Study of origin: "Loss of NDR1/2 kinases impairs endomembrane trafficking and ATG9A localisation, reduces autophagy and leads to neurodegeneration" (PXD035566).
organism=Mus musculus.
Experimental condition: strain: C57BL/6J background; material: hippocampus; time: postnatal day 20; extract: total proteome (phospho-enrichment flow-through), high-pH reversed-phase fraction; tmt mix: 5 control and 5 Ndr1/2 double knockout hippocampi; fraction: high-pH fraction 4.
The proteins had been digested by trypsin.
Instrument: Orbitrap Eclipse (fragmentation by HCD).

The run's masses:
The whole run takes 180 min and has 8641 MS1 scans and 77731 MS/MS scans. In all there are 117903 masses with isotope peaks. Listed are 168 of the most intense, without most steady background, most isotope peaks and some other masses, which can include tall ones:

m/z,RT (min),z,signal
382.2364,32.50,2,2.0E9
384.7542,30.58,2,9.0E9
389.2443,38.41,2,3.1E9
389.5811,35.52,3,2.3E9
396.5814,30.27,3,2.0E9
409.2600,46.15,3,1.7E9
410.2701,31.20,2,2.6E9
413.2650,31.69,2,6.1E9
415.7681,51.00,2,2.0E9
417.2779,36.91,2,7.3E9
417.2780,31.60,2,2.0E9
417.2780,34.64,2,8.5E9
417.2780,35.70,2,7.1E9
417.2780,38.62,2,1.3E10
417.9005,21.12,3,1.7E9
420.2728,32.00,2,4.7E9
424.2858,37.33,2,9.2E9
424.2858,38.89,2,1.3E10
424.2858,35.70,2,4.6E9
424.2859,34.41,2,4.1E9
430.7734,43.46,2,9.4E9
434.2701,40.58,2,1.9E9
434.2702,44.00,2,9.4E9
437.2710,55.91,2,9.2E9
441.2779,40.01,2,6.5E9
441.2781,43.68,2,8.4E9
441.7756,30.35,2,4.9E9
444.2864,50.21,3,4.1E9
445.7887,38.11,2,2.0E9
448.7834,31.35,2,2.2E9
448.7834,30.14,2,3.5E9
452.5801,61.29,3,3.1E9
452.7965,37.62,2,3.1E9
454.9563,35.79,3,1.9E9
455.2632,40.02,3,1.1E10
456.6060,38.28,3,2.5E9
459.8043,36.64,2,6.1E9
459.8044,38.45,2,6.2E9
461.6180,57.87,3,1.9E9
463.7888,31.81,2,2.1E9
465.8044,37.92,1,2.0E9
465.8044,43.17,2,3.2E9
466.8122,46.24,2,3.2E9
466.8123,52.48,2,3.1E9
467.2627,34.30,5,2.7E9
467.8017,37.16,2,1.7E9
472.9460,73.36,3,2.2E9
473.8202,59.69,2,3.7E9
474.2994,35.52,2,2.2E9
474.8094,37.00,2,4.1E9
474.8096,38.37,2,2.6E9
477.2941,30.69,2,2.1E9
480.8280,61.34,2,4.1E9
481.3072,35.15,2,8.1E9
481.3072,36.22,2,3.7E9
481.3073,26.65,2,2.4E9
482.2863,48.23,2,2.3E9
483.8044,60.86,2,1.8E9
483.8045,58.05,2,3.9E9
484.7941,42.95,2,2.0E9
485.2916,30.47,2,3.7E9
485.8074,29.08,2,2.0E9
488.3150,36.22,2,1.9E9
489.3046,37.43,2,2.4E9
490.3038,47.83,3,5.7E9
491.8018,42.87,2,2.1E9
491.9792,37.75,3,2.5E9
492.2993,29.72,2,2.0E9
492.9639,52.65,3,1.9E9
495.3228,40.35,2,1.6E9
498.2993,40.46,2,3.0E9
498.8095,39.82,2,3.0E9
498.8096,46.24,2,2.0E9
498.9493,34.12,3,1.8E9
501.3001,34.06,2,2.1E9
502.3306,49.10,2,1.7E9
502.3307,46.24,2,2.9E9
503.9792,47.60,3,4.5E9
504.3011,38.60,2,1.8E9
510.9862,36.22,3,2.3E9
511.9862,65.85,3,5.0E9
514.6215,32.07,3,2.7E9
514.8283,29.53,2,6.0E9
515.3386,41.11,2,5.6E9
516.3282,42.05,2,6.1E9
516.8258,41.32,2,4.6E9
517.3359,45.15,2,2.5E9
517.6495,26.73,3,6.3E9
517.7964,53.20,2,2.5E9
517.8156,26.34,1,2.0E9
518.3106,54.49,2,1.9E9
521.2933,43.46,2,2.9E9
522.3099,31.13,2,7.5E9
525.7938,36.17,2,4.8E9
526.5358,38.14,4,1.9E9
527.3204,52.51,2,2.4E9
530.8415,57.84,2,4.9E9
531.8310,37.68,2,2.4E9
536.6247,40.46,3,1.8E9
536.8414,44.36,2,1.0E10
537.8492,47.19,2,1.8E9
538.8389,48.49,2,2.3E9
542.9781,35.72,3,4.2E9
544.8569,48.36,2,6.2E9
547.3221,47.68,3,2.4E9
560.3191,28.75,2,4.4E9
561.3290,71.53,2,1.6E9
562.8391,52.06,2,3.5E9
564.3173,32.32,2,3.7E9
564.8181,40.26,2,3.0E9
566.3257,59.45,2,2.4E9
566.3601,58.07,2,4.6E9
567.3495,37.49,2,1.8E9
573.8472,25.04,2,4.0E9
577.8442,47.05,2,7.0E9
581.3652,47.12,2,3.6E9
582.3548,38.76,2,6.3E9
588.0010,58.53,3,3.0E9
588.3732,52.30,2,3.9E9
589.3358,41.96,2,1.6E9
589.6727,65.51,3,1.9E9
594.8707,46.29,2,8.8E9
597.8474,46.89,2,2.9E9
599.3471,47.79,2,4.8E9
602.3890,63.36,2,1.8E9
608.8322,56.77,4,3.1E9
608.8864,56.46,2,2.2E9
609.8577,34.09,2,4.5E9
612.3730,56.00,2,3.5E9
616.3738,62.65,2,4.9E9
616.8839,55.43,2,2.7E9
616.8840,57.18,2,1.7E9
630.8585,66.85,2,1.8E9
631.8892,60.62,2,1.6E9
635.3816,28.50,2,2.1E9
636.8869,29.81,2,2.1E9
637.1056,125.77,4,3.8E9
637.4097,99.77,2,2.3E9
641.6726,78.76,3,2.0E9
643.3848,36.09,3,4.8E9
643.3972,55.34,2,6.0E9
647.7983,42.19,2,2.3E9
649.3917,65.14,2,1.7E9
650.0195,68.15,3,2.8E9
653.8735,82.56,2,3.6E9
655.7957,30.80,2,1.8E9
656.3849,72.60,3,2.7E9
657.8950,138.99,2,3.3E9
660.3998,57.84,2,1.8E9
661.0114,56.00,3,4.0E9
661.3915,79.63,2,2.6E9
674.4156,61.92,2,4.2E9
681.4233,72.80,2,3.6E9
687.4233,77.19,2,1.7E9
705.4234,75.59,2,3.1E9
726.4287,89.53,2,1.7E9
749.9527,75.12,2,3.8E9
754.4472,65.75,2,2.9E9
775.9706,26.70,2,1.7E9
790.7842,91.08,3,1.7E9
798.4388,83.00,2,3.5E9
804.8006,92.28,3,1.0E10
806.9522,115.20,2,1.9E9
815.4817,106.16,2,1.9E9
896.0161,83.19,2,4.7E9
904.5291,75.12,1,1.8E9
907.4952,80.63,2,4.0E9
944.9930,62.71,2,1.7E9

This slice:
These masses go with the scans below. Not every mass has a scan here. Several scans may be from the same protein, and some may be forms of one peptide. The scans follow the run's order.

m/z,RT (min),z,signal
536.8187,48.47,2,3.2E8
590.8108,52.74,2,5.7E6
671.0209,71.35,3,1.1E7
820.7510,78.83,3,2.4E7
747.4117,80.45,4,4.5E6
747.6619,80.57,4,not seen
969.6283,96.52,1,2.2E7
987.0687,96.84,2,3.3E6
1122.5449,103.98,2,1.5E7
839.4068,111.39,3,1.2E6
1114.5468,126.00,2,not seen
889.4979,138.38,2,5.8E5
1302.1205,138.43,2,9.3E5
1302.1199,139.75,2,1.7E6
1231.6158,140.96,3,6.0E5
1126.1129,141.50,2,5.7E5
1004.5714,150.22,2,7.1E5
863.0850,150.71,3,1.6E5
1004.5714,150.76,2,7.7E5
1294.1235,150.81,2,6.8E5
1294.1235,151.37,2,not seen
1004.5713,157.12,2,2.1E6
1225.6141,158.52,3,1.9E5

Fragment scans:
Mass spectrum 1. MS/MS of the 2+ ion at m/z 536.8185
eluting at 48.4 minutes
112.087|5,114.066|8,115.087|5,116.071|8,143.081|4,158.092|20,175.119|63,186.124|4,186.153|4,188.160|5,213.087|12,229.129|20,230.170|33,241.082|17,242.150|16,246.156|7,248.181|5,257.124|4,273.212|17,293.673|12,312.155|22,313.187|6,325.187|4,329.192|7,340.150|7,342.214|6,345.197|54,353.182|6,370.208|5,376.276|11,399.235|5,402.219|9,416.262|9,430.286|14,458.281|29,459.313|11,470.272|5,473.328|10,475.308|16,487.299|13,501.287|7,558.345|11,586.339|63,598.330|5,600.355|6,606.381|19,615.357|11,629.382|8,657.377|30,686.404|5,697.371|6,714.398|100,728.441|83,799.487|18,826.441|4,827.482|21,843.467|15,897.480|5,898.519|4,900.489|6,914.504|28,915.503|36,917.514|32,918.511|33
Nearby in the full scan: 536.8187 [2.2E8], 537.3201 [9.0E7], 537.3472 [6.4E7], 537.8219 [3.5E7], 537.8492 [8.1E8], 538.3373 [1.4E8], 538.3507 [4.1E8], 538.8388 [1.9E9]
Rank 1: [+229.1629]-DLQAGLAR
Probability: 99%
Could also be: none close
Protein: Neurochondrin (Ncdn, Q9Z0E0)
Ions assigned: R-NH3 immonium = 112.087 | y1-NH3+ = 158.092 | y1+ = 175.119 | y2-NH3+ = 229.129 | whole tag = 230.170 | LQ internal = 242.150 | y2+ = 246.156 | QAG internal = 257.124 | LQA internal = 313.187 | y3-NH3+ = 342.214 | b1+ = 345.197 | LQAG internal = 370.208 | y4-NH3+ = 399.235 | y4+ = 416.262 | a2+ = 430.286 | b2+ = 458.281 | y5-NH3+ = 470.272 | y5+ = 487.299 | a3+ = 558.345 | b3+ = 586.339 | y6-NH3+ = 598.330 | y6+ = 615.357 | a4+ = 629.382 | b4+ = 657.377 | a5+ = 686.404 | b5-NH3+ = 697.371 | b5+ = 714.398 | y7+ = 728.441 | a6+ = 799.487 | b6+ = 827.482 | b7+ = 898.519

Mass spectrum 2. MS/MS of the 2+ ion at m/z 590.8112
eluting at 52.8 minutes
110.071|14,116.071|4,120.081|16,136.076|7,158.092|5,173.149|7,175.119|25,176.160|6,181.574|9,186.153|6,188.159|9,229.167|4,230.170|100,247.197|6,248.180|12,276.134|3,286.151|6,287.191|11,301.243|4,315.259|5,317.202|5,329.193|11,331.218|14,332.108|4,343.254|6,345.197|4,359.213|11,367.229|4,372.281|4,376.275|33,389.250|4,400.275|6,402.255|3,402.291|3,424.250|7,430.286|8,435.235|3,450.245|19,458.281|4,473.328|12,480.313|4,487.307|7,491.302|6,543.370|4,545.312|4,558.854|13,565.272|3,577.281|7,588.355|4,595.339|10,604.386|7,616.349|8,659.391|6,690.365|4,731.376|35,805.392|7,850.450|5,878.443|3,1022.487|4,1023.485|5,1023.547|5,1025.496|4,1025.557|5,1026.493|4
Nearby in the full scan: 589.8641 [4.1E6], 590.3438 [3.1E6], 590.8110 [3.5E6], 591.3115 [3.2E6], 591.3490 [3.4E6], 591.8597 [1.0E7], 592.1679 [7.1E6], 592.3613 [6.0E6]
Rank 1: [+229.1629]-GLSEDFQR
Probability: 99%
Could also be: none close
Protein: Neurochondrin (Ncdn, Q9Z0E0)
Ions assigned: F immonium = 120.081 | y1-NH3+ = 158.092 | y1+ = 175.119 | whole tag = 230.170 | y2-NH3+ = 286.151 | b1+ = 287.191 | SED internal = 332.108 | a2+ = 372.281 | b2+ = 400.275 | y3+ = 450.245 | b3+ = 487.307 | y4+ = 565.272 | a4+ = 588.355 | b4+ = 616.349 | b5+ = 731.376 | a6+ = 850.450 | b6+ = 878.443

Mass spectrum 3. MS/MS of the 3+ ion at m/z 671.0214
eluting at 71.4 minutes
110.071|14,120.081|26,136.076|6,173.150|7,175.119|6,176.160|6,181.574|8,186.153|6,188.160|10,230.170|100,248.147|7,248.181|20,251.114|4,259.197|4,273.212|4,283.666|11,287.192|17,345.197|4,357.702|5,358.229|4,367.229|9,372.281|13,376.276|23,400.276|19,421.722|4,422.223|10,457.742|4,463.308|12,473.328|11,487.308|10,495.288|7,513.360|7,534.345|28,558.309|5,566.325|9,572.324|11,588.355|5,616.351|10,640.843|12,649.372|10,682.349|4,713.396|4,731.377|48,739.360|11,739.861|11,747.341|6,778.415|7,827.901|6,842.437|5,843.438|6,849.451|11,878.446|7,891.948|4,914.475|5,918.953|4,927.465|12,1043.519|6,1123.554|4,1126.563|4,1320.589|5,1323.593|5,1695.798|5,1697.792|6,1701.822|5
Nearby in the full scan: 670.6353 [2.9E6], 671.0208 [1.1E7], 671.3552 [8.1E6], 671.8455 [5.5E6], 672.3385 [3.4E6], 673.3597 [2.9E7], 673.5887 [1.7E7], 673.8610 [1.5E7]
Compared with scan 2, the neutral mass is about 830.43 Da heavier. The peaks in common include scan 2's b1+, b2+, b3+, b4+, b5+ and b6+.
Rank 1: [+229.1629]-GLSEDFQRAEDASK[+229.1629]
Probability: 99%
Could also be: none close
Protein: Neurochondrin (Ncdn, Q9Z0E0)
Ions assigned: F immonium = 120.081 | whole tag = 230.170 | a1+ = 259.197 | b1+ = 287.192 | a2+ = 372.281 | y1+ = 376.276 | b2+ = 400.276 | y2+ = 463.308 | b3+ = 487.308 | y3+ = 534.345 | y8-H2O++ = 558.309 | a4+ = 588.355 | b4+ = 616.351 | y9++ = 640.843 | y4+ = 649.372 | b5+ = 731.377 | b11++ = 739.360 | b11++ isotope = 739.861 | y5+ = 778.415 | y6+ = 849.451 | b6+ = 878.446

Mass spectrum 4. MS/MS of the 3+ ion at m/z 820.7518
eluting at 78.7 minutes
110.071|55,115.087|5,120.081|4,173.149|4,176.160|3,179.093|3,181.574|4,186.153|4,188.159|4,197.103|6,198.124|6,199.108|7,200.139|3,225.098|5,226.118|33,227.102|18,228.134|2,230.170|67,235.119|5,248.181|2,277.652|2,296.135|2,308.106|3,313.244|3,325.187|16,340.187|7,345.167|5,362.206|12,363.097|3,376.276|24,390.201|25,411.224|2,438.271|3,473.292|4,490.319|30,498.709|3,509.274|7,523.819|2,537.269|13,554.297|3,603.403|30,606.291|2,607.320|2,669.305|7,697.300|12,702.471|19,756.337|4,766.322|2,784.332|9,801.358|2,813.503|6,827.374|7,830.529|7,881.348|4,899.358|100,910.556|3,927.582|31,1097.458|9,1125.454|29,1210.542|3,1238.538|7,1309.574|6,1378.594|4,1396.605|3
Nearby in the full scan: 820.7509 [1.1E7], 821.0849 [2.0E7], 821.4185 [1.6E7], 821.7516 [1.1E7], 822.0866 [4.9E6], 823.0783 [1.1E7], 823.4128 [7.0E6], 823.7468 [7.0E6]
Rank 1: [+229.1629]-C[+57.0215]FC[+57.0215]SDPELASHPQVLNK[+229.1629]
Probability: 99%
Could also be: none close
Protein: Neurochondrin (Ncdn, Q9Z0E0)
Ions assigned: H immonium = 110.071 | F immonium = 120.081 | SH-CO internal = 197.103 | PQ-CO internal = 198.124 | PE-CO internal = 199.108 | QV-CO internal = 200.139 | SH internal = 225.098 | PQ internal = 226.118 | PE internal = 227.102 | QV internal = 228.134 | whole tag = 230.170 | HP internal = 235.119 | ASH internal = 296.135 | FC[+57.0215] internal = 308.106 | PQV internal = 325.187 | PEL internal = 340.187 | a1+ = 362.206 | C[+57.0215]SD internal = 363.097 | y1+ = 376.276 | b1+ = 390.201 | PELA internal = 411.224 | PQVL internal = 438.271 | y2-NH3+ = 473.292 | y2+ = 490.319 | a2+ = 509.274 | b2+ = 537.269 | y3+ = 603.403 | a3+ = 669.305 | b3+ = 697.300 | y4+ = 702.471 | a4+ = 756.337 | b4-H2O+ = 766.322 | b4+ = 784.332 | y5-NH3+ = 813.503 | y5+ = 830.529 | b5-H2O+ = 881.348 | b5+ = 899.358 | y6-NH3+ = 910.556 | y6+ = 927.582 | a7+ = 1097.458 | b7+ = 1125.454 | a8+ = 1210.542 | b8+ = 1238.538 | b9+ = 1309.574 | b10-H2O+ = 1378.594 | b10+ = 1396.605

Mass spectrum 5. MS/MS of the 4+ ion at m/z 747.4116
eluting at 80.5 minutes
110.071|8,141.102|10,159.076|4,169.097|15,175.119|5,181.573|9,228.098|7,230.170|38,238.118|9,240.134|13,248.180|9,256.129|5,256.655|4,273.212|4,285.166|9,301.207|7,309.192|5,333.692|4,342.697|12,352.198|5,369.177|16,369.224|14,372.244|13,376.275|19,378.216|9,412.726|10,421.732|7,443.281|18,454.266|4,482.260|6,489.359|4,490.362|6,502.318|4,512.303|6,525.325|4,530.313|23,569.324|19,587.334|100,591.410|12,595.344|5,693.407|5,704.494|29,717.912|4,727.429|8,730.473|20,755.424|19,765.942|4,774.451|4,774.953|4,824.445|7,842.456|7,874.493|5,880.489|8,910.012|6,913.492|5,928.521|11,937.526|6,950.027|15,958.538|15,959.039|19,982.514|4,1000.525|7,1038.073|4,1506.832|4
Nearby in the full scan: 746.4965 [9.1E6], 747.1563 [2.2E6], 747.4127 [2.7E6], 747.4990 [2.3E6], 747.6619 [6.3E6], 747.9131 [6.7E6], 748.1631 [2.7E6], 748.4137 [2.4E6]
Rank 1: [+229.1629]-AAASGPASASAPAAEILLTPAREERPPR
Probability: 99%
Could also be: none close
Protein: Integral membrane protein 2C (Itm2c, Q91VK4)
Ions assigned: PA-CO internal = 141.102 | AS internal = 159.076 | PA internal = 169.097 | y1+ = 175.119 | whole tag = 230.170 | PAS-H2O internal = 238.118 | APA internal = 240.134 | PAS internal = 256.129 | a1+ = 273.212 | b1+ = 301.207 | y3-NH3+ = 352.198 | PAAE internal = 369.177 | y3+ = 369.224 | b2+ = 372.244 | b3+ = 443.281 | PAAEI internal = 482.260 | a4+ = 502.318 | b4-H2O+ = 512.303 | y4+ = 525.325 | b4+ = 530.313 | b5-H2O+ = 569.324 | b5+ = 587.334 | PAAEIL internal = 595.344 | y12++ = 717.912 | a7+ = 727.429 | b7+ = 755.424 | y13-NH3++ = 765.942 | y13++ = 774.451 | y13++ isotope = 774.953 | b8-H2O+ = 824.445 | b8+ = 842.456 | y15++ = 874.493 | y16++ = 910.012 | b9+ = 913.492 | y17-NH3++ = 950.027 | y17++ = 958.538 | y17++ isotope = 959.039 | b10-H2O+ = 982.514 | b10+ = 1000.525

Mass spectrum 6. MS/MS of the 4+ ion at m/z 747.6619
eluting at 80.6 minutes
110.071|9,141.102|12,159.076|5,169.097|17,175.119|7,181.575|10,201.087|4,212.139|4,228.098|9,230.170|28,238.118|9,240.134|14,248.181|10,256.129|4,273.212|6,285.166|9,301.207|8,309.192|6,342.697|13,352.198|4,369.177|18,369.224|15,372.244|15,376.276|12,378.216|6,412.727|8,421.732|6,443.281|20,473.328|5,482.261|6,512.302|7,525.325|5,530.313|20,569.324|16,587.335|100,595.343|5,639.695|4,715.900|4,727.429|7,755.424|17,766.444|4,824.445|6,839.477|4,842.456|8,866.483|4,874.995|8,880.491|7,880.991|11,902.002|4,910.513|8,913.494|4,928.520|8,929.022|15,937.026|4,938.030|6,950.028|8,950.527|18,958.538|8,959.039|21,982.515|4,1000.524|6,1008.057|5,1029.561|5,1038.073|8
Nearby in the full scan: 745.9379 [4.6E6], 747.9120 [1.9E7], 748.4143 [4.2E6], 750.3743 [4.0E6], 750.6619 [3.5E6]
Rank 1: [+229.1629]-AAASGPASASAPAAEILLTPAREERPPR isolated at M+1
Probability: 90%
Could also be: none close
Protein: Integral membrane protein 2C (Itm2c, Q91VK4)
Ions assigned: PA-CO internal = 141.102 | AS internal = 159.076 | PA internal = 169.097 | y1+ = 175.119 | AE internal = 201.087 | whole tag = 230.170 | PAS-H2O internal = 238.118 | APA internal = 240.134 | PAS internal = 256.129 | a1+ = 273.212 | b1+ = 301.207 | y3-NH3+ = 352.198 | PAAE internal = 369.177 | y3+ = 369.224 | b2+ = 372.244 | b3+ = 443.281 | PAAEI internal = 482.261 | b4-H2O+ = 512.302 | y4+ = 525.325 | b4+ = 530.313 | b5-H2O+ = 569.324 | b5+ = 587.335 | PAAEIL internal = 595.343 | a7+ = 727.429 | b7+ = 755.424 | b8-H2O+ = 824.445 | b8+ = 842.456 | b9+ = 913.494 | y17-NH3++ = 950.028 | y17-NH3++ isotope = 950.527 | y17++ = 958.538 | y17++ isotope = 959.039 | b10-H2O+ = 982.515 | b10+ = 1000.524

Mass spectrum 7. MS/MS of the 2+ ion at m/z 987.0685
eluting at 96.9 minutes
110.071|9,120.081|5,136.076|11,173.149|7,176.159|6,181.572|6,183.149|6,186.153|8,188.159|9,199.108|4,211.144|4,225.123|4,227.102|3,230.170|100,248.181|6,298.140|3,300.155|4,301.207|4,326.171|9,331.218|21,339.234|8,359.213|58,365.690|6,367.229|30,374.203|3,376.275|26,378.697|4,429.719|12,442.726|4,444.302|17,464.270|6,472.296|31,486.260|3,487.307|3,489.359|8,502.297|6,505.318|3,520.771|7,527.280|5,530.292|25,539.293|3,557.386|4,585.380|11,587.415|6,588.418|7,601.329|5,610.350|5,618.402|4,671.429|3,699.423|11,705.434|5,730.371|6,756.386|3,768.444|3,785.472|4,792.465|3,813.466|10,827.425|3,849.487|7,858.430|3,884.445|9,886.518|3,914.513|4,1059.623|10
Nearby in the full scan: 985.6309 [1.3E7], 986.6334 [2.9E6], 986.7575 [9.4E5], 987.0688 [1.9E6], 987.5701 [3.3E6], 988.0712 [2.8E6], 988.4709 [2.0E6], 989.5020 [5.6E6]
Rank 1: [+229.1629]-EIINNTPLGSSELK[+229.1629]
Probability: 99%
Could also be: none close
Protein: IQ calmodulin-binding motif-containing protein 1 (Iqcb1, Q8BP00)
Ions assigned: whole tag = 230.170 | a1+ = 331.218 | b1+ = 359.213 | y1+ = 376.275 | a2+ = 444.302 | b2+ = 472.296 | y2+ = 489.359 | a3+ = 557.386 | b3+ = 585.380 | y3+ = 618.402 | a4+ = 671.429 | b4+ = 699.423 | y4+ = 705.434 | a5+ = 785.472 | y5+ = 792.465 | b5+ = 813.466 | y6+ = 849.487 | a6+ = 886.518 | b6+ = 914.513 | y8+ = 1059.623

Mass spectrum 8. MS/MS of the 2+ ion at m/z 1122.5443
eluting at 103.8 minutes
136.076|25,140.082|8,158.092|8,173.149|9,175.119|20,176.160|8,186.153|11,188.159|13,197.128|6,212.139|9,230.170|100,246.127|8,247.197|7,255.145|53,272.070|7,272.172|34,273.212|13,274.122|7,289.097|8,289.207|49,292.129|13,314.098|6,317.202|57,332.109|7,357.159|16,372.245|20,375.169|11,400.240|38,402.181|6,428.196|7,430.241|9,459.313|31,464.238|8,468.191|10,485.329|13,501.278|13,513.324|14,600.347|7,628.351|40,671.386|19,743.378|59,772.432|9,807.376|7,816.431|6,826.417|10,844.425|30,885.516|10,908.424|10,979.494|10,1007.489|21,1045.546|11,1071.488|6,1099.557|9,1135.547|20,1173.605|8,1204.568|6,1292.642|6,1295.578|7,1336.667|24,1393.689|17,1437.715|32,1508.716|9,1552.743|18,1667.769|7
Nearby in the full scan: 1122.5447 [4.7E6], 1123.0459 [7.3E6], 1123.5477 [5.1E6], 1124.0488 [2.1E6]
Rank 1: [+229.1629]-SM[+15.9949]IDDTYQC[+57.0215]LTAVAGTPR
Probability: 99%
Could also be: none close
Protein: Neurochondrin (Ncdn, Q9Z0E0)
Ions assigned: Y immonium = 136.076 | y1-NH3+ = 158.092 | y1+ = 175.119 | whole tag = 230.170 | C[+57.0215]L-CO internal = 246.127 | y2-NH3+ = 255.145 | y2+ = 272.172 | C[+57.0215]L internal = 274.122 | QC[+57.0215] internal = 289.097 | a1+ = 289.207 | YQ internal = 292.129 | DDT-H2O internal = 314.098 | b1+ = 317.202 | DDT internal = 332.109 | C[+57.0215]LT-H2O internal = 357.159 | C[+57.0215]LT internal = 375.169 | b2-CH4SO+ = 400.240 | QC[+57.0215]L internal = 402.181 | y4+ = 430.241 | b2+ = 464.238 | y5+ = 501.278 | b3-CH4SO+ = 513.324 | y6+ = 600.347 | b4-CH4SO+ = 628.351 | y7+ = 671.386 | b5-CH4SO+ = 743.378 | y8+ = 772.432 | b5+ = 807.376 | b6-CH4SO+ = 844.425 | y9+ = 885.516 | b6+ = 908.424 | b7-CH4SO+ = 1007.489 | y10+ = 1045.546 | b7+ = 1071.488 | b8-CH4SO+ = 1135.547 | y11+ = 1173.605 | b9-CH4SO+ = 1295.578 | y12+ = 1336.667 | y13+ = 1437.715 | y14+ = 1552.743 | y15+ = 1667.769

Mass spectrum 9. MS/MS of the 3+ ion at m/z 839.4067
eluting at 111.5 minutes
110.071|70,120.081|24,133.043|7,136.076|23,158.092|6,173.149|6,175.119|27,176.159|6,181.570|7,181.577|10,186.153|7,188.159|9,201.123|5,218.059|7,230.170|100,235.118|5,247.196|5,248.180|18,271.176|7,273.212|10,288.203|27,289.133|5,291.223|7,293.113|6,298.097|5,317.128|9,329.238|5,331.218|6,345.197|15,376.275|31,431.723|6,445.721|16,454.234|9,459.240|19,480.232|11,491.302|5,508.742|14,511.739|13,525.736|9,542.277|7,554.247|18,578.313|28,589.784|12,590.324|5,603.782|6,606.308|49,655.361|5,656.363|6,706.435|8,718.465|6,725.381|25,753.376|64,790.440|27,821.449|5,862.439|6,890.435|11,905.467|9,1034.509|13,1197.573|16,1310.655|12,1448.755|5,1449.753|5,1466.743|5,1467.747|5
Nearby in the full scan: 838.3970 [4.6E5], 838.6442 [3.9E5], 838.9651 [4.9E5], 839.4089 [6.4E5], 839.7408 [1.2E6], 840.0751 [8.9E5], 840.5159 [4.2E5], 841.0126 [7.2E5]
Rank 1: [+229.1629]-DNFFHC[+57.0215]GVLYEDSLSSQIR
Probability: 99%
Could also be: none close
Protein: Integral membrane protein 2C (Itm2c, Q91VK4)
Ions assigned: H immonium = 110.071 | F immonium = 120.081 | C(cam) immonium = 133.043 | Y immonium = 136.076 | y1-NH3+ = 158.092 | y1+ = 175.119 | SL internal = 201.123 | C[+57.0215]G internal = 218.059 | whole tag = 230.170 | y2-NH3+ = 271.176 | y2+ = 288.203 | YE internal = 293.113 | HC[+57.0215] internal = 298.097 | C[+57.0215]GV internal = 317.128 | b1+ = 345.197 | b5++ = 445.721 | b2+ = 459.240 | b6++ = 525.736 | b7++ = 554.247 | a3+ = 578.313 | y5+ = 590.324 | b8++ = 603.782 | b3+ = 606.308 | a4+ = 725.381 | b4+ = 753.376 | y7+ = 790.440 | a5+ = 862.439 | b5+ = 890.435 | y8+ = 905.467 | y9+ = 1034.509 | y10+ = 1197.573 | y11+ = 1310.655 | y13+ = 1466.743 | y13+ isotope = 1467.747

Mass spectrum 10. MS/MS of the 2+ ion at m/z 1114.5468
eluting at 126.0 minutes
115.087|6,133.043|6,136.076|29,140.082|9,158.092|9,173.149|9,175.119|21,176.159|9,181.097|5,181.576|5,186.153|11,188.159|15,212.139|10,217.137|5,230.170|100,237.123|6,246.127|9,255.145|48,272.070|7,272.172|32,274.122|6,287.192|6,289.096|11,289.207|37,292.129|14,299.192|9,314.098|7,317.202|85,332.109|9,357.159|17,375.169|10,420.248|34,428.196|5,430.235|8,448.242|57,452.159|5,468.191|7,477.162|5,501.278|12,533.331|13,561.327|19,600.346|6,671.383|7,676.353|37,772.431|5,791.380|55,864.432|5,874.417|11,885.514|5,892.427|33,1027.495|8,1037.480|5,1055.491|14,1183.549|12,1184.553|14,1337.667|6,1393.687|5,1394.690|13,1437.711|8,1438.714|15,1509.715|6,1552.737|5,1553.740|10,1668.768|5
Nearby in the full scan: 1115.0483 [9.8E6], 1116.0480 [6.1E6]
Relative to scan 8, this peptide measures about 15.99 Da lighter. The peaks in common include scan 8's y2+, y5+, y6+, y7+, y8+, y9+, y13+ and y14+. Moved by the same mass: that scan's b2+ to 448.242, b5+ to 791.380, b6+ to 892.427, b7+ to 1055.491.
Rank 1: [+229.1629]-SMIDDTYQC[+57.0215]LTAVAGTPR
Probability: 99%
Could also be: none close
Protein: Neurochondrin (Ncdn, Q9Z0E0)
Ions assigned: C(cam) immonium = 133.043 | Y immonium = 136.076 | y1-NH3+ = 158.092 | y1+ = 175.119 | whole tag = 230.170 | C[+57.0215]L-CO internal = 246.127 | y2-NH3+ = 255.145 | y2+ = 272.172 | C[+57.0215]L internal = 274.122 | QC[+57.0215] internal = 289.096 | a1+ = 289.207 | YQ internal = 292.129 | DDT-H2O internal = 314.098 | b1+ = 317.202 | DDT internal = 332.109 | C[+57.0215]LT-H2O internal = 357.159 | C[+57.0215]LT internal = 375.169 | a2+ = 420.248 | b2+ = 448.242 | YQC[+57.0215] internal = 452.159 | y5+ = 501.278 | a3+ = 533.331 | b3+ = 561.327 | y6+ = 600.346 | y7+ = 671.383 | b4+ = 676.353 | y8+ = 772.431 | b5+ = 791.380 | a6+ = 864.432 | b6-H2O+ = 874.417 | y9+ = 885.514 | b6+ = 892.427 | a7+ = 1027.495 | b7-H2O+ = 1037.480 | b7+ = 1055.491 | b8+ = 1183.549 | b8+ isotope = 1184.553 | y13+ = 1437.711 | y14+ = 1552.737

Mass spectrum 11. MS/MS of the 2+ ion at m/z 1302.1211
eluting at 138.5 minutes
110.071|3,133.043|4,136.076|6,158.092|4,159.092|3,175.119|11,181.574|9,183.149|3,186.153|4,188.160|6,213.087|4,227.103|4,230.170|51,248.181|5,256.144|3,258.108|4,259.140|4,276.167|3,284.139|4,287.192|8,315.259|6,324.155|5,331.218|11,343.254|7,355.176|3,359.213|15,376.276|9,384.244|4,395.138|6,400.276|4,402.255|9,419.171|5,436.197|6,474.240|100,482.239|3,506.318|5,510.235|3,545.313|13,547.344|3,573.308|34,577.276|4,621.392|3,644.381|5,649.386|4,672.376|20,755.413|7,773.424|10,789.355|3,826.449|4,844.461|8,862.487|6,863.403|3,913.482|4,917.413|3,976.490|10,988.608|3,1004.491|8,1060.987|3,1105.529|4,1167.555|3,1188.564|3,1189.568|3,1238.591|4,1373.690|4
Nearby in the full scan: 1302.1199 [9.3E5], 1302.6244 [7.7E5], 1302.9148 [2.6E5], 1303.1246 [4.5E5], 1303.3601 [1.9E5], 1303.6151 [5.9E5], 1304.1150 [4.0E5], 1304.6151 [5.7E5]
Rank 1: [+229.1629]-EDVVTAC[+57.0215]YALM[+15.9949]ELGIQEC[+57.0215]TR
Probability: 99%
Could also be: none close
Protein: Neurochondrin (Ncdn, Q9Z0E0)
Ions assigned: C(cam) immonium = 133.043 | Y immonium = 136.076 | y1-NH3+ = 158.092 | y1+ = 175.119 | whole tag = 230.170 | QE internal = 258.108 | y2-NH3+ = 259.140 | y2+ = 276.167 | a1+ = 331.218 | b1+ = 359.213 | AC[+57.0215]Y internal = 395.138 | y3-NH3+ = 419.171 | y3+ = 436.197 | b2+ = 474.240 | a3+ = 545.313 | b3+ = 573.308 | a4+ = 644.381 | b4+ = 672.376 | b5-H2O+ = 755.413 | b5+ = 773.424 | y6-NH3+ = 789.355 | b6-H2O+ = 826.449 | b6+ = 844.461 | y7+ = 863.403 | y8+ = 976.490 | b7+ = 1004.491 | y9+ = 1105.529 | b8+ = 1167.555 | y10-CH4SO+ = 1188.564 | y10-CH4SO+ isotope = 1189.568 | b9+ = 1238.591

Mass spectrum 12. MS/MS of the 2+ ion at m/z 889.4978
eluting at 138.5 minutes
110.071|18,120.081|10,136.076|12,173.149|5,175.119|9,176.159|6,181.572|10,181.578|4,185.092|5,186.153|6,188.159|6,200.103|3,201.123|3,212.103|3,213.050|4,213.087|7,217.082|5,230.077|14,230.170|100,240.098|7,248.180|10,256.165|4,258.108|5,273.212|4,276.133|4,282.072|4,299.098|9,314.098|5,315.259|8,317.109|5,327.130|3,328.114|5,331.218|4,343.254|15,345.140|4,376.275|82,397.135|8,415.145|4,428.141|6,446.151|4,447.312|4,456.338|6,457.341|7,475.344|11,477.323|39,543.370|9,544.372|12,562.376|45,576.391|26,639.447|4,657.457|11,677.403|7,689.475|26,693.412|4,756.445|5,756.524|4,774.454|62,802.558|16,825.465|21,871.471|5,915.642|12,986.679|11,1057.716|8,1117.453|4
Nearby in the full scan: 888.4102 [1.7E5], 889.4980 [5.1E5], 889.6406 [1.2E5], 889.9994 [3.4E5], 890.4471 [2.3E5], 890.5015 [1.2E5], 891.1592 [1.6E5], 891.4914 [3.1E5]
Rank 1: NDSEQFAALLLVTK[+229.1629]
Probability: 99%
Could also be: none close
Protein: Neurochondrin (Ncdn, Q9Z0E0)
Ions assigned: F immonium = 120.081 | b2-NH3+ = 213.050 | b2+ = 230.077 | whole tag = 230.170 | AAL internal = 256.165 | b3-H2O+ = 299.098 | b3+ = 317.109 | SEQ-H2O internal = 327.130 | SEQ internal = 345.140 | y1+ = 376.275 | b4-H2O+ = 428.141 | b4+ = 446.151 | y2+ = 477.323 | y3+ = 576.391 | y4+ = 689.475 | y5+ = 802.558 | y6+ = 915.642 | y7+ = 986.679 | y8+ = 1057.716

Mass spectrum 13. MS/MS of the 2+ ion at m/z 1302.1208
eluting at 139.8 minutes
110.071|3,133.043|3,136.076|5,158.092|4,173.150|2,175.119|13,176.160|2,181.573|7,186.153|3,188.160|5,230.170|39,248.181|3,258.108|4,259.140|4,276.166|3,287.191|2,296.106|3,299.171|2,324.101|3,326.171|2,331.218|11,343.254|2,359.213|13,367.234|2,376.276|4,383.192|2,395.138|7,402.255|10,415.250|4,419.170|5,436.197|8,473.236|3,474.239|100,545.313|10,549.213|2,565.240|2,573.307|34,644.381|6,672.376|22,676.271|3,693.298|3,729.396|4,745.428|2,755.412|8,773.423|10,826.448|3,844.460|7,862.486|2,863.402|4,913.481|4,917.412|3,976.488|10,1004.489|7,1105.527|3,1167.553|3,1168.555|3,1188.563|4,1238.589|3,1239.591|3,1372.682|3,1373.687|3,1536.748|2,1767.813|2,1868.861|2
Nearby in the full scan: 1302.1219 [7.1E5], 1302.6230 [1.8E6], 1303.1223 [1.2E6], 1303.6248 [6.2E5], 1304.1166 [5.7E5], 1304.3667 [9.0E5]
The same precursor as scan 11. The peaks in common include scan 11's b8+, b9+, y1+, y2+, y3+, y7+, y8+ and y9+.
Rank 1: [+229.1629]-EDVVTAC[+57.0215]YALM[+15.9949]ELGIQEC[+57.0215]TR
Probability: 99%
Could also be: none close
Protein: Neurochondrin (Ncdn, Q9Z0E0)
Ions assigned: C(cam) immonium = 133.043 | Y immonium = 136.076 | y1-NH3+ = 158.092 | y1+ = 175.119 | whole tag = 230.170 | QE internal = 258.108 | y2-NH3+ = 259.140 | y2+ = 276.166 | C[+57.0215]Y-CO internal = 296.106 | GIQ internal = 299.171 | C[+57.0215]Y internal = 324.101 | a1+ = 331.218 | b1+ = 359.213 | AC[+57.0215]Y internal = 395.138 | y3-NH3+ = 419.170 | y3+ = 436.197 | b2+ = 474.239 | a3+ = 545.313 | y4+ = 565.240 | b3+ = 573.307 | a4+ = 644.381 | b4+ = 672.376 | y5-NH3+ = 676.271 | y5+ = 693.298 | a5+ = 745.428 | b5-H2O+ = 755.412 | b5+ = 773.423 | b6-H2O+ = 826.448 | b6+ = 844.460 | y7+ = 863.402 | y8+ = 976.488 | b7+ = 1004.489 | y9+ = 1105.527 | b8+ = 1167.553 | b8+ isotope = 1168.555 | y10-CH4SO+ = 1188.563 | b9+ = 1238.589 | b9+ isotope = 1239.591 | y12-CH4SO+ = 1372.682 | y12-CH4SO+ isotope = 1373.687

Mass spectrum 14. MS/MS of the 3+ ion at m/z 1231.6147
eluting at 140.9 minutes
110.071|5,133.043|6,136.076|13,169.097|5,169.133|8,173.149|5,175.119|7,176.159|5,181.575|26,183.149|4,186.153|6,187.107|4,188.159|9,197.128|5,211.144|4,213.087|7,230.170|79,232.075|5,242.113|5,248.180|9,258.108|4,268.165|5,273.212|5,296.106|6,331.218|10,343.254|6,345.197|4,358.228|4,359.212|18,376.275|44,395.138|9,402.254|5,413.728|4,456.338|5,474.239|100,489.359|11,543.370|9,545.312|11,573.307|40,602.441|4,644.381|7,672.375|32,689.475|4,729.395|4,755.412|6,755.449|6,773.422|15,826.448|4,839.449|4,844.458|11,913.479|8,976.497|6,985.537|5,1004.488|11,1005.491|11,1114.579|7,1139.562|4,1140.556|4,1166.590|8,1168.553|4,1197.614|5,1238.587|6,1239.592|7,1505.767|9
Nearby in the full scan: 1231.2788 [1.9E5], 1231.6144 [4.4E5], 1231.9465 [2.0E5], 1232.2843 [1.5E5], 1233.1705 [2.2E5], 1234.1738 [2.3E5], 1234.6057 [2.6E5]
Rank 1: [+229.1629]-EDVVTAC[+57.0215]YALM[+15.9949]ELGIQEC[+57.0215]TRC[+57.0215]EQSLLK[+229.1629] isolated at M+2
Probability: 90%
Could also be: none close
Protein: Neurochondrin (Ncdn, Q9Z0E0)
Ions assigned: C(cam) immonium = 133.043 | Y immonium = 136.076 | whole tag = 230.170 | AC[+57.0215] internal = 232.075 | QE internal = 258.108 | a1+ = 331.218 | b1+ = 359.212 | y1+ = 376.275 | AC[+57.0215]Y internal = 395.138 | b2+ = 474.239 | y2+ = 489.359 | a3+ = 545.312 | b3+ = 573.307 | y3+ = 602.441 | a4+ = 644.381 | b4+ = 672.375 | y4+ = 689.475 | b5-H2O+ = 755.412 | b5+ = 773.422 | b6-H2O+ = 826.448 | b6+ = 844.458 | a7+ = 976.497 | b7+ = 1004.488 | b7+ isotope = 1005.491 | b9+ = 1238.587 | b9+ isotope = 1239.592 | y10-H2O+ = 1505.767

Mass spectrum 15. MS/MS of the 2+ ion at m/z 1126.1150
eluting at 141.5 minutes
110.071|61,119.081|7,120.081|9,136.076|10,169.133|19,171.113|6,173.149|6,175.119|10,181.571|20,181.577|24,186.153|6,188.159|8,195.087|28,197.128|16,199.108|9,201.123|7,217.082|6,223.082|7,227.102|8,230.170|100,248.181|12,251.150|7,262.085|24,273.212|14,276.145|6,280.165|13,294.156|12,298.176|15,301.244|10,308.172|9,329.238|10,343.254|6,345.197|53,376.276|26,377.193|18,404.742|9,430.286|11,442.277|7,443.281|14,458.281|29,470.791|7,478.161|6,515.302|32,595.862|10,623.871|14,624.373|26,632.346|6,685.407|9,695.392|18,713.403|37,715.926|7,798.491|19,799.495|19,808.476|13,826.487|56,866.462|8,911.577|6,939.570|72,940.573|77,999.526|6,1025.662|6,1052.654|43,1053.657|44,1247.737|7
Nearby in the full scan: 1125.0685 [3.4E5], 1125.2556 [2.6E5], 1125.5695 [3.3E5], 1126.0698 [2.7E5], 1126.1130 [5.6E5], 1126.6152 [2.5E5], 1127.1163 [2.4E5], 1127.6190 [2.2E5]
Rank 1: [+229.1629]-DLGPTLLIHGVTPVTC[+57.0215]TDL
Probability: 90%
Could also be: none close
Protein: Solute carrier family 12 member 9 (Slc12a9, Q99MR3)
Ions assigned: H immonium = 110.071 | whole tag = 230.170 | VTP-H2O internal = 280.165 | HGV internal = 294.156 | VTP internal = 298.176 | IHG internal = 308.172 | b1+ = 345.197 | a2+ = 430.286 | b2+ = 458.281 | TC[+57.0215]TD internal = 478.161 | b3+ = 515.302 | b10++ = 623.871 | a5+ = 685.407 | b5-H2O+ = 695.392 | b5+ = 713.403 | a6+ = 798.491 | a6+ isotope = 799.495 | b6-H2O+ = 808.476 | b6+ = 826.487 | a7+ = 911.577 | b7+ = 939.570 | b7+ isotope = 940.573 | b8+ = 1052.654 | b8+ isotope = 1053.657

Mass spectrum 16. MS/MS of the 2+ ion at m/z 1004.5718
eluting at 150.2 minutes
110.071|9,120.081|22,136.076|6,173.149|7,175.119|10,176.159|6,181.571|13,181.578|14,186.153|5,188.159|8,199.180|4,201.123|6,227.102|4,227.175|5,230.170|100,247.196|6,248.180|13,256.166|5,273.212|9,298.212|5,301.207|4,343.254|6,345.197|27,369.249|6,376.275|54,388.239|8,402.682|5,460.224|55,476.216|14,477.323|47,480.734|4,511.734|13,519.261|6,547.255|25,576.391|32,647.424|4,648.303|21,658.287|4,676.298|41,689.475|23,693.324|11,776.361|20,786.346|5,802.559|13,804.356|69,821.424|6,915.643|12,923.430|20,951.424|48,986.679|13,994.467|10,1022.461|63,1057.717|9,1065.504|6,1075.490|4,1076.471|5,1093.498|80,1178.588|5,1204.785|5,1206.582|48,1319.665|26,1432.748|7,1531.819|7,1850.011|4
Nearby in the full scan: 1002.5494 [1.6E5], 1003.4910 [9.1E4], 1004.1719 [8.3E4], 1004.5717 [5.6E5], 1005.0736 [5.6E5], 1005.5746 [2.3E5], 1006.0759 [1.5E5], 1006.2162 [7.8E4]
Against scan 12, the neutral mass is about 230.15 Da heavier. Shared peaks include that scan's y1+, y2+, y3+, y4+, y5+, y6+, y7+ and y8+. Shifted by that mass: scan 12's b2+ to 460.224, b3+ to 547.255, b4+ to 676.298.
Rank 1: [+229.1629]-N[+0.9840]DSEQFAALLLVTK[+229.1629]
Probability: 99%
Could also be: none close
Protein: Neurochondrin (Ncdn, Q9Z0E0)
Ions assigned: F immonium = 120.081 | LL-CO internal = 199.180 | VT internal = 201.123 | LL internal = 227.175 | whole tag = 230.170 | AAL internal = 256.166 | ALL internal = 298.212 | b1+ = 345.197 | AALL internal = 369.249 | y1+ = 376.275 | b2+ = 460.224 | EQFA internal = 476.216 | y2+ = 477.323 | a3+ = 519.261 | b3+ = 547.255 | y3+ = 576.391 | a4+ = 648.303 | b4-H2O+ = 658.287 | b4+ = 676.298 | y4+ = 689.475 | a5+ = 776.361 | b5-H2O+ = 786.346 | y5+ = 802.559 | b5+ = 804.356 | y6+ = 915.643 | a6+ = 923.430 | b6+ = 951.424 | y7+ = 986.679 | a7+ = 994.467 | b7+ = 1022.461 | y8+ = 1057.717 | a8+ = 1065.504 | b8-H2O+ = 1075.490 | b8-NH3+ = 1076.471 | b8+ = 1093.498 | a9+ = 1178.588 | y9+ = 1204.785 | b9+ = 1206.582 | b10+ = 1319.665 | b11+ = 1432.748 | b12+ = 1531.819

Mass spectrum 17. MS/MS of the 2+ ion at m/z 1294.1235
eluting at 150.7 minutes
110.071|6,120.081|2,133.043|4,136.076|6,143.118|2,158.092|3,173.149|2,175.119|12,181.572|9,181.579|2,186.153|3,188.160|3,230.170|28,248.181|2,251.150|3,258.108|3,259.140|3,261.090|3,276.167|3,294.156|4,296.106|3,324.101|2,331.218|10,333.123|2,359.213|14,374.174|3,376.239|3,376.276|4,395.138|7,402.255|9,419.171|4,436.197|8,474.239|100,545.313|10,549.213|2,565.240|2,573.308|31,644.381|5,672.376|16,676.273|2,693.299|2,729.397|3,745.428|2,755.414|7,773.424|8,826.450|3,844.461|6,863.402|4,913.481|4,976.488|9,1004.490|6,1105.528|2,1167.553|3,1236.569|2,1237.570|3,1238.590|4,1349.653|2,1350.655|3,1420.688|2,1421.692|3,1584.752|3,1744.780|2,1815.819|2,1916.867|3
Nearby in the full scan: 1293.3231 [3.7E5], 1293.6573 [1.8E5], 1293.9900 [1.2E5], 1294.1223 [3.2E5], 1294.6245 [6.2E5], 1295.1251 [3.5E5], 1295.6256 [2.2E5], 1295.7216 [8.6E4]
Relative to scan 13, this peptide measures about 15.99 Da lighter. The peaks in common include scan 13's y1+, y2+, y3+, y4+, y5+, y7+, y8+ and y9+.
Rank 1: [+229.1629]-EDVVTAC[+57.0215]YALMELGIQEC[+57.0215]TR
Probability: 99%
Could also be: none close
Protein: Neurochondrin (Ncdn, Q9Z0E0)
Ions assigned: C(cam) immonium = 133.043 | Y immonium = 136.076 | y1-NH3+ = 158.092 | y1+ = 175.119 | whole tag = 230.170 | QE internal = 258.108 | y2-NH3+ = 259.140 | ME internal = 261.090 | y2+ = 276.167 | C[+57.0215]Y-CO internal = 296.106 | C[+57.0215]Y internal = 324.101 | a1+ = 331.218 | TAC[+57.0215] internal = 333.123 | b1+ = 359.213 | LME internal = 374.174 | AC[+57.0215]Y internal = 395.138 | y3-NH3+ = 419.171 | y3+ = 436.197 | b2+ = 474.239 | a3+ = 545.313 | y4+ = 565.240 | b3+ = 573.308 | a4+ = 644.381 | b4+ = 672.376 | y5-NH3+ = 676.273 | y5+ = 693.299 | a5+ = 745.428 | b5-H2O+ = 755.414 | b5+ = 773.424 | b6-H2O+ = 826.450 | b6+ = 844.461 | y7+ = 863.402 | y8+ = 976.488 | b7+ = 1004.490 | y9+ = 1105.528 | b8+ = 1167.553 | y10+ = 1236.569 | y10+ isotope = 1237.570 | b9+ = 1238.590 | y11+ = 1349.653 | y11+ isotope = 1350.655 | y12+ = 1420.688 | y12+ isotope = 1421.692

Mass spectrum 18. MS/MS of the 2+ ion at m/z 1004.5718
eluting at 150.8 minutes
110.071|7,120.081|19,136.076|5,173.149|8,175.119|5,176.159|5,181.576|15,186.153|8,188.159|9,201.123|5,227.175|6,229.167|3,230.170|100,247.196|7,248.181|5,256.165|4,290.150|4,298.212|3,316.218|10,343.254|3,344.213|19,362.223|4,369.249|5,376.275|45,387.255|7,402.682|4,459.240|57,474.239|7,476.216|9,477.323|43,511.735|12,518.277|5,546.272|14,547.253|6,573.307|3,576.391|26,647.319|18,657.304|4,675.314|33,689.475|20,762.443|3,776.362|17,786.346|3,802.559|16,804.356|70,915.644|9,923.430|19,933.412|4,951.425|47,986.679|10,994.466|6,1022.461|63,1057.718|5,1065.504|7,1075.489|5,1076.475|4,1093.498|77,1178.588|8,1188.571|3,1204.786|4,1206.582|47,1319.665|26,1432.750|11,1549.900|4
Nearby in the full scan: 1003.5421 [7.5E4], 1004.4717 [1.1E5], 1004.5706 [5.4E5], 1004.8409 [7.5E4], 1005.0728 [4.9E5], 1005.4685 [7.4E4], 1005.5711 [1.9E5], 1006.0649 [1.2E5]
The same precursor as scan 16. A modification may sit on another residue here, which would move the fragments between the two sites. Recurring here: scan 16's y2+, y3+, y4+, y5+, y6+, y7+, y8+ and y9+.
Rank 1: [+229.1629]-NDSEQ[+0.9840]FAALLLVTK[+229.1629]
Probability: 99%
Could also be: none close
Protein: Neurochondrin (Ncdn, Q9Z0E0)
Ions assigned: F immonium = 120.081 | VT internal = 201.123 | LL internal = 227.175 | whole tag = 230.170 | AAL internal = 256.165 | FAA internal = 290.150 | ALL internal = 298.212 | a1+ = 316.218 | b1+ = 344.213 | AALL internal = 369.249 | y1+ = 376.275 | b2+ = 459.240 | y2+ = 477.323 | a3+ = 518.277 | b3+ = 546.272 | y3+ = 576.391 | a4+ = 647.319 | b4-H2O+ = 657.304 | b4+ = 675.314 | y4+ = 689.475 | a5+ = 776.362 | b5-H2O+ = 786.346 | y5+ = 802.559 | b5+ = 804.356 | y6+ = 915.644 | a6+ = 923.430 | b6-H2O+ = 933.412 | b6+ = 951.425 | y7+ = 986.679 | a7+ = 994.466 | b7+ = 1022.461 | y8+ = 1057.718 | a8+ = 1065.504 | b8-H2O+ = 1075.489 | b8-NH3+ = 1076.475 | b8+ = 1093.498 | a9+ = 1178.588 | b9-H2O+ = 1188.571 | y9+ = 1204.786 | b9+ = 1206.582 | b10+ = 1319.665 | b11+ = 1432.750 | y12+ = 1549.900

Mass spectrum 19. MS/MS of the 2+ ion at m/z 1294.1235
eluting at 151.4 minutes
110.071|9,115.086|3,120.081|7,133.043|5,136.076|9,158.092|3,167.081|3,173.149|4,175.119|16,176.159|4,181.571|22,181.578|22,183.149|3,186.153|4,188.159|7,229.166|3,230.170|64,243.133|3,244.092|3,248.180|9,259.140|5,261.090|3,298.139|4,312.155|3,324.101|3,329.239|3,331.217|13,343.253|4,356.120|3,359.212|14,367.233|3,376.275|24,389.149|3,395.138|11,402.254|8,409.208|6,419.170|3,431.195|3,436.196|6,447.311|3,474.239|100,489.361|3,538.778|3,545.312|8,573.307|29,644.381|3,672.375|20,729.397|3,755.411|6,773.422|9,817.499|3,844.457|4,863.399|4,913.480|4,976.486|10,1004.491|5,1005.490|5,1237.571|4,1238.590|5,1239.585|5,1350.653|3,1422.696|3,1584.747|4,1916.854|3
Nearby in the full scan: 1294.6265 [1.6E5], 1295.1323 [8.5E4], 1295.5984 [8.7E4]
Same precursor as scan 17. The peaks in common include scan 17's b5+, b6+, b7+, b9+, y1+, y3+, y7+ and y8+.
Rank 1: [+229.1629]-EDVVTAC[+57.0215]YALMELGIQEC[+57.0215]TR
Probability: 99%
Could also be: none close
Protein: Neurochondrin (Ncdn, Q9Z0E0)
Ions assigned: C(cam) immonium = 133.043 | Y immonium = 136.076 | y1-NH3+ = 158.092 | y1+ = 175.119 | whole tag = 230.170 | EL internal = 243.133 | y2-NH3+ = 259.140 | ME internal = 261.090 | C[+57.0215]Y internal = 324.101 | a1+ = 331.217 | b1+ = 359.212 | AC[+57.0215]Y internal = 395.138 | y3-NH3+ = 419.170 | MELG internal = 431.195 | y3+ = 436.196 | b2+ = 474.239 | a3+ = 545.312 | b3+ = 573.307 | a4+ = 644.381 | b4+ = 672.375 | b5-H2O+ = 755.411 | b5+ = 773.422 | b6+ = 844.457 | y7+ = 863.399 | y8+ = 976.486 | b7+ = 1004.491 | b7+ isotope = 1005.490 | b9+ = 1238.590 | b9+ isotope = 1239.585

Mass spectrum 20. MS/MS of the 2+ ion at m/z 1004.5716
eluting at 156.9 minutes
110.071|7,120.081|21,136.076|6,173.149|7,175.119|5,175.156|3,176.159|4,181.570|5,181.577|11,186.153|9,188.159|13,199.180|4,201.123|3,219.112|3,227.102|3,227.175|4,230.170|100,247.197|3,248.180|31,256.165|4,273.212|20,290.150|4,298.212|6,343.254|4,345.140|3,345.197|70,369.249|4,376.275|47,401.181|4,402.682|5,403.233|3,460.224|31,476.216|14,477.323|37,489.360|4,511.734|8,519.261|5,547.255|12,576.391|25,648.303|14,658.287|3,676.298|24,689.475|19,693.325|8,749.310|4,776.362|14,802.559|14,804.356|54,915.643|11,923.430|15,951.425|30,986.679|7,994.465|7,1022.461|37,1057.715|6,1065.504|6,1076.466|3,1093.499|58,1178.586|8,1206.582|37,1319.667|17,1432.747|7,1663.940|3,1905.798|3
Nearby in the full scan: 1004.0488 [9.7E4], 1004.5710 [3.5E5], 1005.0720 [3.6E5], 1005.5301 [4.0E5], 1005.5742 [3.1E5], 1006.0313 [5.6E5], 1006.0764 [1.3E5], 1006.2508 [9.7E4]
The same precursor as scan 16, but 7 min later. Recurring here: that scan's y1+, y2+, y3+, y4+, y5+, y6+, y7+ and y8+.
Rank 1: [+229.1629]-N[+0.9840]DSEQFAALLLVTK[+229.1629]
Probability: 99%
Could also be: none close
Protein: Neurochondrin (Ncdn, Q9Z0E0)
Ions assigned: F immonium = 120.081 | LL-CO internal = 199.180 | VT internal = 201.123 | FA internal = 219.112 | LL internal = 227.175 | whole tag = 230.170 | AAL internal = 256.165 | FAA internal = 290.150 | ALL internal = 298.212 | SEQ internal = 345.140 | b1+ = 345.197 | AALL internal = 369.249 | y1+ = 376.275 | FAAL internal = 403.233 | b2+ = 460.224 | EQFA internal = 476.216 | y2+ = 477.323 | a3+ = 519.261 | b3+ = 547.255 | y3+ = 576.391 | a4+ = 648.303 | b4-H2O+ = 658.287 | b4+ = 676.298 | y4+ = 689.475 | a5+ = 776.362 | y5+ = 802.559 | b5+ = 804.356 | y6+ = 915.643 | a6+ = 923.430 | b6+ = 951.425 | y7+ = 986.679 | a7+ = 994.465 | b7+ = 1022.461 | y8+ = 1057.715 | a8+ = 1065.504 | b8-NH3+ = 1076.466 | b8+ = 1093.499 | a9+ = 1178.586 | b9+ = 1206.582 | b10+ = 1319.667 | b11+ = 1432.747 | y13+ = 1663.940

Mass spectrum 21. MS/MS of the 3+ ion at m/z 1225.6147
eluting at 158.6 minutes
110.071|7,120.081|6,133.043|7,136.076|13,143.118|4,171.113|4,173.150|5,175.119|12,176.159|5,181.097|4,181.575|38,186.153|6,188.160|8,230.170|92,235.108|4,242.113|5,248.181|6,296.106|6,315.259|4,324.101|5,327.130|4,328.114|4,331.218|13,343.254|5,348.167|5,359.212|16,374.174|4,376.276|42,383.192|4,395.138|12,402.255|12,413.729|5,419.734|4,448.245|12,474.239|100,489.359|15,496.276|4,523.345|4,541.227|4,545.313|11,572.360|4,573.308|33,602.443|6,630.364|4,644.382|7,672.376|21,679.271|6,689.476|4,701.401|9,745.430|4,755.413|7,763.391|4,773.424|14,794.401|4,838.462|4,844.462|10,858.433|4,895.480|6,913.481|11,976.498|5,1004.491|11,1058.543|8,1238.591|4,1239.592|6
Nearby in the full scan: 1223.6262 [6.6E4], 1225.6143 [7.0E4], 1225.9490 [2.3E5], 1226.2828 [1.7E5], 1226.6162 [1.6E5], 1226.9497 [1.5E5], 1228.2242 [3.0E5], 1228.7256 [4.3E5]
Compared with scan 17, this peptide measures about 1087.59 Da heavier. The peaks in common include that scan's b1+, b2+, b3+, b4+, b5+, b6+, b7+ and b9+.
Rank 1: [+229.1629]-EDVVTAC[+57.0215]YALMELGIQEC[+57.0215]TRC[+57.0215]EQSLLK[+229.1629]
Probability: 90%
Could also be: none close
Protein: Neurochondrin (Ncdn, Q9Z0E0)
Ions assigned: C(cam) immonium = 133.043 | Y immonium = 136.076 | LG-CO internal = 143.118 | LG internal = 171.113 | whole tag = 230.170 | YA internal = 235.108 | C[+57.0215]Y-CO internal = 296.106 | C[+57.0215]Y internal = 324.101 | a1+ = 331.218 | b1+ = 359.212 | LME internal = 374.174 | y1+ = 376.276 | AC[+57.0215]Y internal = 395.138 | b2+ = 474.239 | y2+ = 489.359 | a3+ = 545.313 | b3+ = 573.308 | y3+ = 602.443 | a4+ = 644.382 | b4+ = 672.376 | y4+ = 689.476 | a5+ = 745.430 | b5-H2O+ = 755.413 | b5+ = 773.424 | b6+ = 844.462 | a7+ = 976.498 | b7+ = 1004.491 | b9+ = 1238.591

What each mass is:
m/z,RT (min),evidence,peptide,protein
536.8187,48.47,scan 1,[+229.1629]-DLQAGLAR,Ncdn
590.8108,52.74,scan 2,[+229.1629]-GLSEDFQR,Ncdn
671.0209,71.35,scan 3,[+229.1629]-GLSEDFQRAEDASK[+229.1629],Ncdn
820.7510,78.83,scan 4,[+229.1629]-C[+57.0215]FC[+57.0215]SDPELASHPQVLNK[+229.1629],Ncdn
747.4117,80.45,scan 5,[+229.1629]-AAASGPASASAPAAEILLTPAREERPPR,Itm2c
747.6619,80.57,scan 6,[+229.1629]-AAASGPASASAPAAEILLTPAREERPPR isolated at M+1,Itm2c
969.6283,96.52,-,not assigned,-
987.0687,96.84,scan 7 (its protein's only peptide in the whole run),[+229.1629]-EIINNTPLGSSELK[+229.1629],Iqcb1 (rests on one peptide)
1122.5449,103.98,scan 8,[+229.1629]-SM[+15.9949]IDDTYQC[+57.0215]LTAVAGTPR,Ncdn
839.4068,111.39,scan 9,[+229.1629]-DNFFHC[+57.0215]GVLYEDSLSSQIR,Itm2c
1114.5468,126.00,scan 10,[+229.1629]-SMIDDTYQC[+57.0215]LTAVAGTPR,Ncdn
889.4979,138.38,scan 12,NDSEQFAALLLVTK[+229.1629],Ncdn
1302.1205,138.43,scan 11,[+229.1629]-EDVVTAC[+57.0215]YALM[+15.9949]ELGIQEC[+57.0215]TR,Ncdn
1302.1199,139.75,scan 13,[+229.1629]-EDVVTAC[+57.0215]YALM[+15.9949]ELGIQEC[+57.0215]TR,Ncdn
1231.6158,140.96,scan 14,[+229.1629]-EDVVTAC[+57.0215]YALM[+15.9949]ELGIQEC[+57.0215]TRC[+57.0215]EQSLLK[+229.1629] isolated at M+2,Ncdn
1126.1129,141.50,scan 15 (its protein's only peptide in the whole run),[+229.1629]-DLGPTLLIHGVTPVTC[+57.0215]TDL,Slc12a9 (rests on one peptide)
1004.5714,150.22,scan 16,[+229.1629]-N[+0.9840]DSEQFAALLLVTK[+229.1629],Ncdn
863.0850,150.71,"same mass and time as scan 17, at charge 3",[+229.1629]-EDVVTAC[+57.0215]YALMELGIQEC[+57.0215]TR,Ncdn
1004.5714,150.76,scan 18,[+229.1629]-NDSEQ[+0.9840]FAALLLVTK[+229.1629],Ncdn
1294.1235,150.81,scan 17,[+229.1629]-EDVVTAC[+57.0215]YALMELGIQEC[+57.0215]TR,Ncdn
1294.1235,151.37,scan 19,[+229.1629]-EDVVTAC[+57.0215]YALMELGIQEC[+57.0215]TR,Ncdn
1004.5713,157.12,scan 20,[+229.1629]-N[+0.9840]DSEQFAALLLVTK[+229.1629],Ncdn
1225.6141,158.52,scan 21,[+229.1629]-EDVVTAC[+57.0215]YALMELGIQEC[+57.0215]TRC[+57.0215]EQSLLK[+229.1629],Ncdn

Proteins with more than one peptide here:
- Scans 1, 2, 3, 4, 8, 10, 11, 12, 13, 14, 16, 17, 18, 19, 20 and 21: 8 peptides of Neurochondrin (Ncdn, Q9Z0E0). These scans cover residues 48-61, 113-129, 150-167, 224-237, 260-267 and 331-357 of its 729 residues.
- Scans 5, 6 and 9: 2 peptides of Integral membrane protein 2C (Itm2c, Q91VK4). These scans cover residues 21-48 and 93-111 of its 269 residues.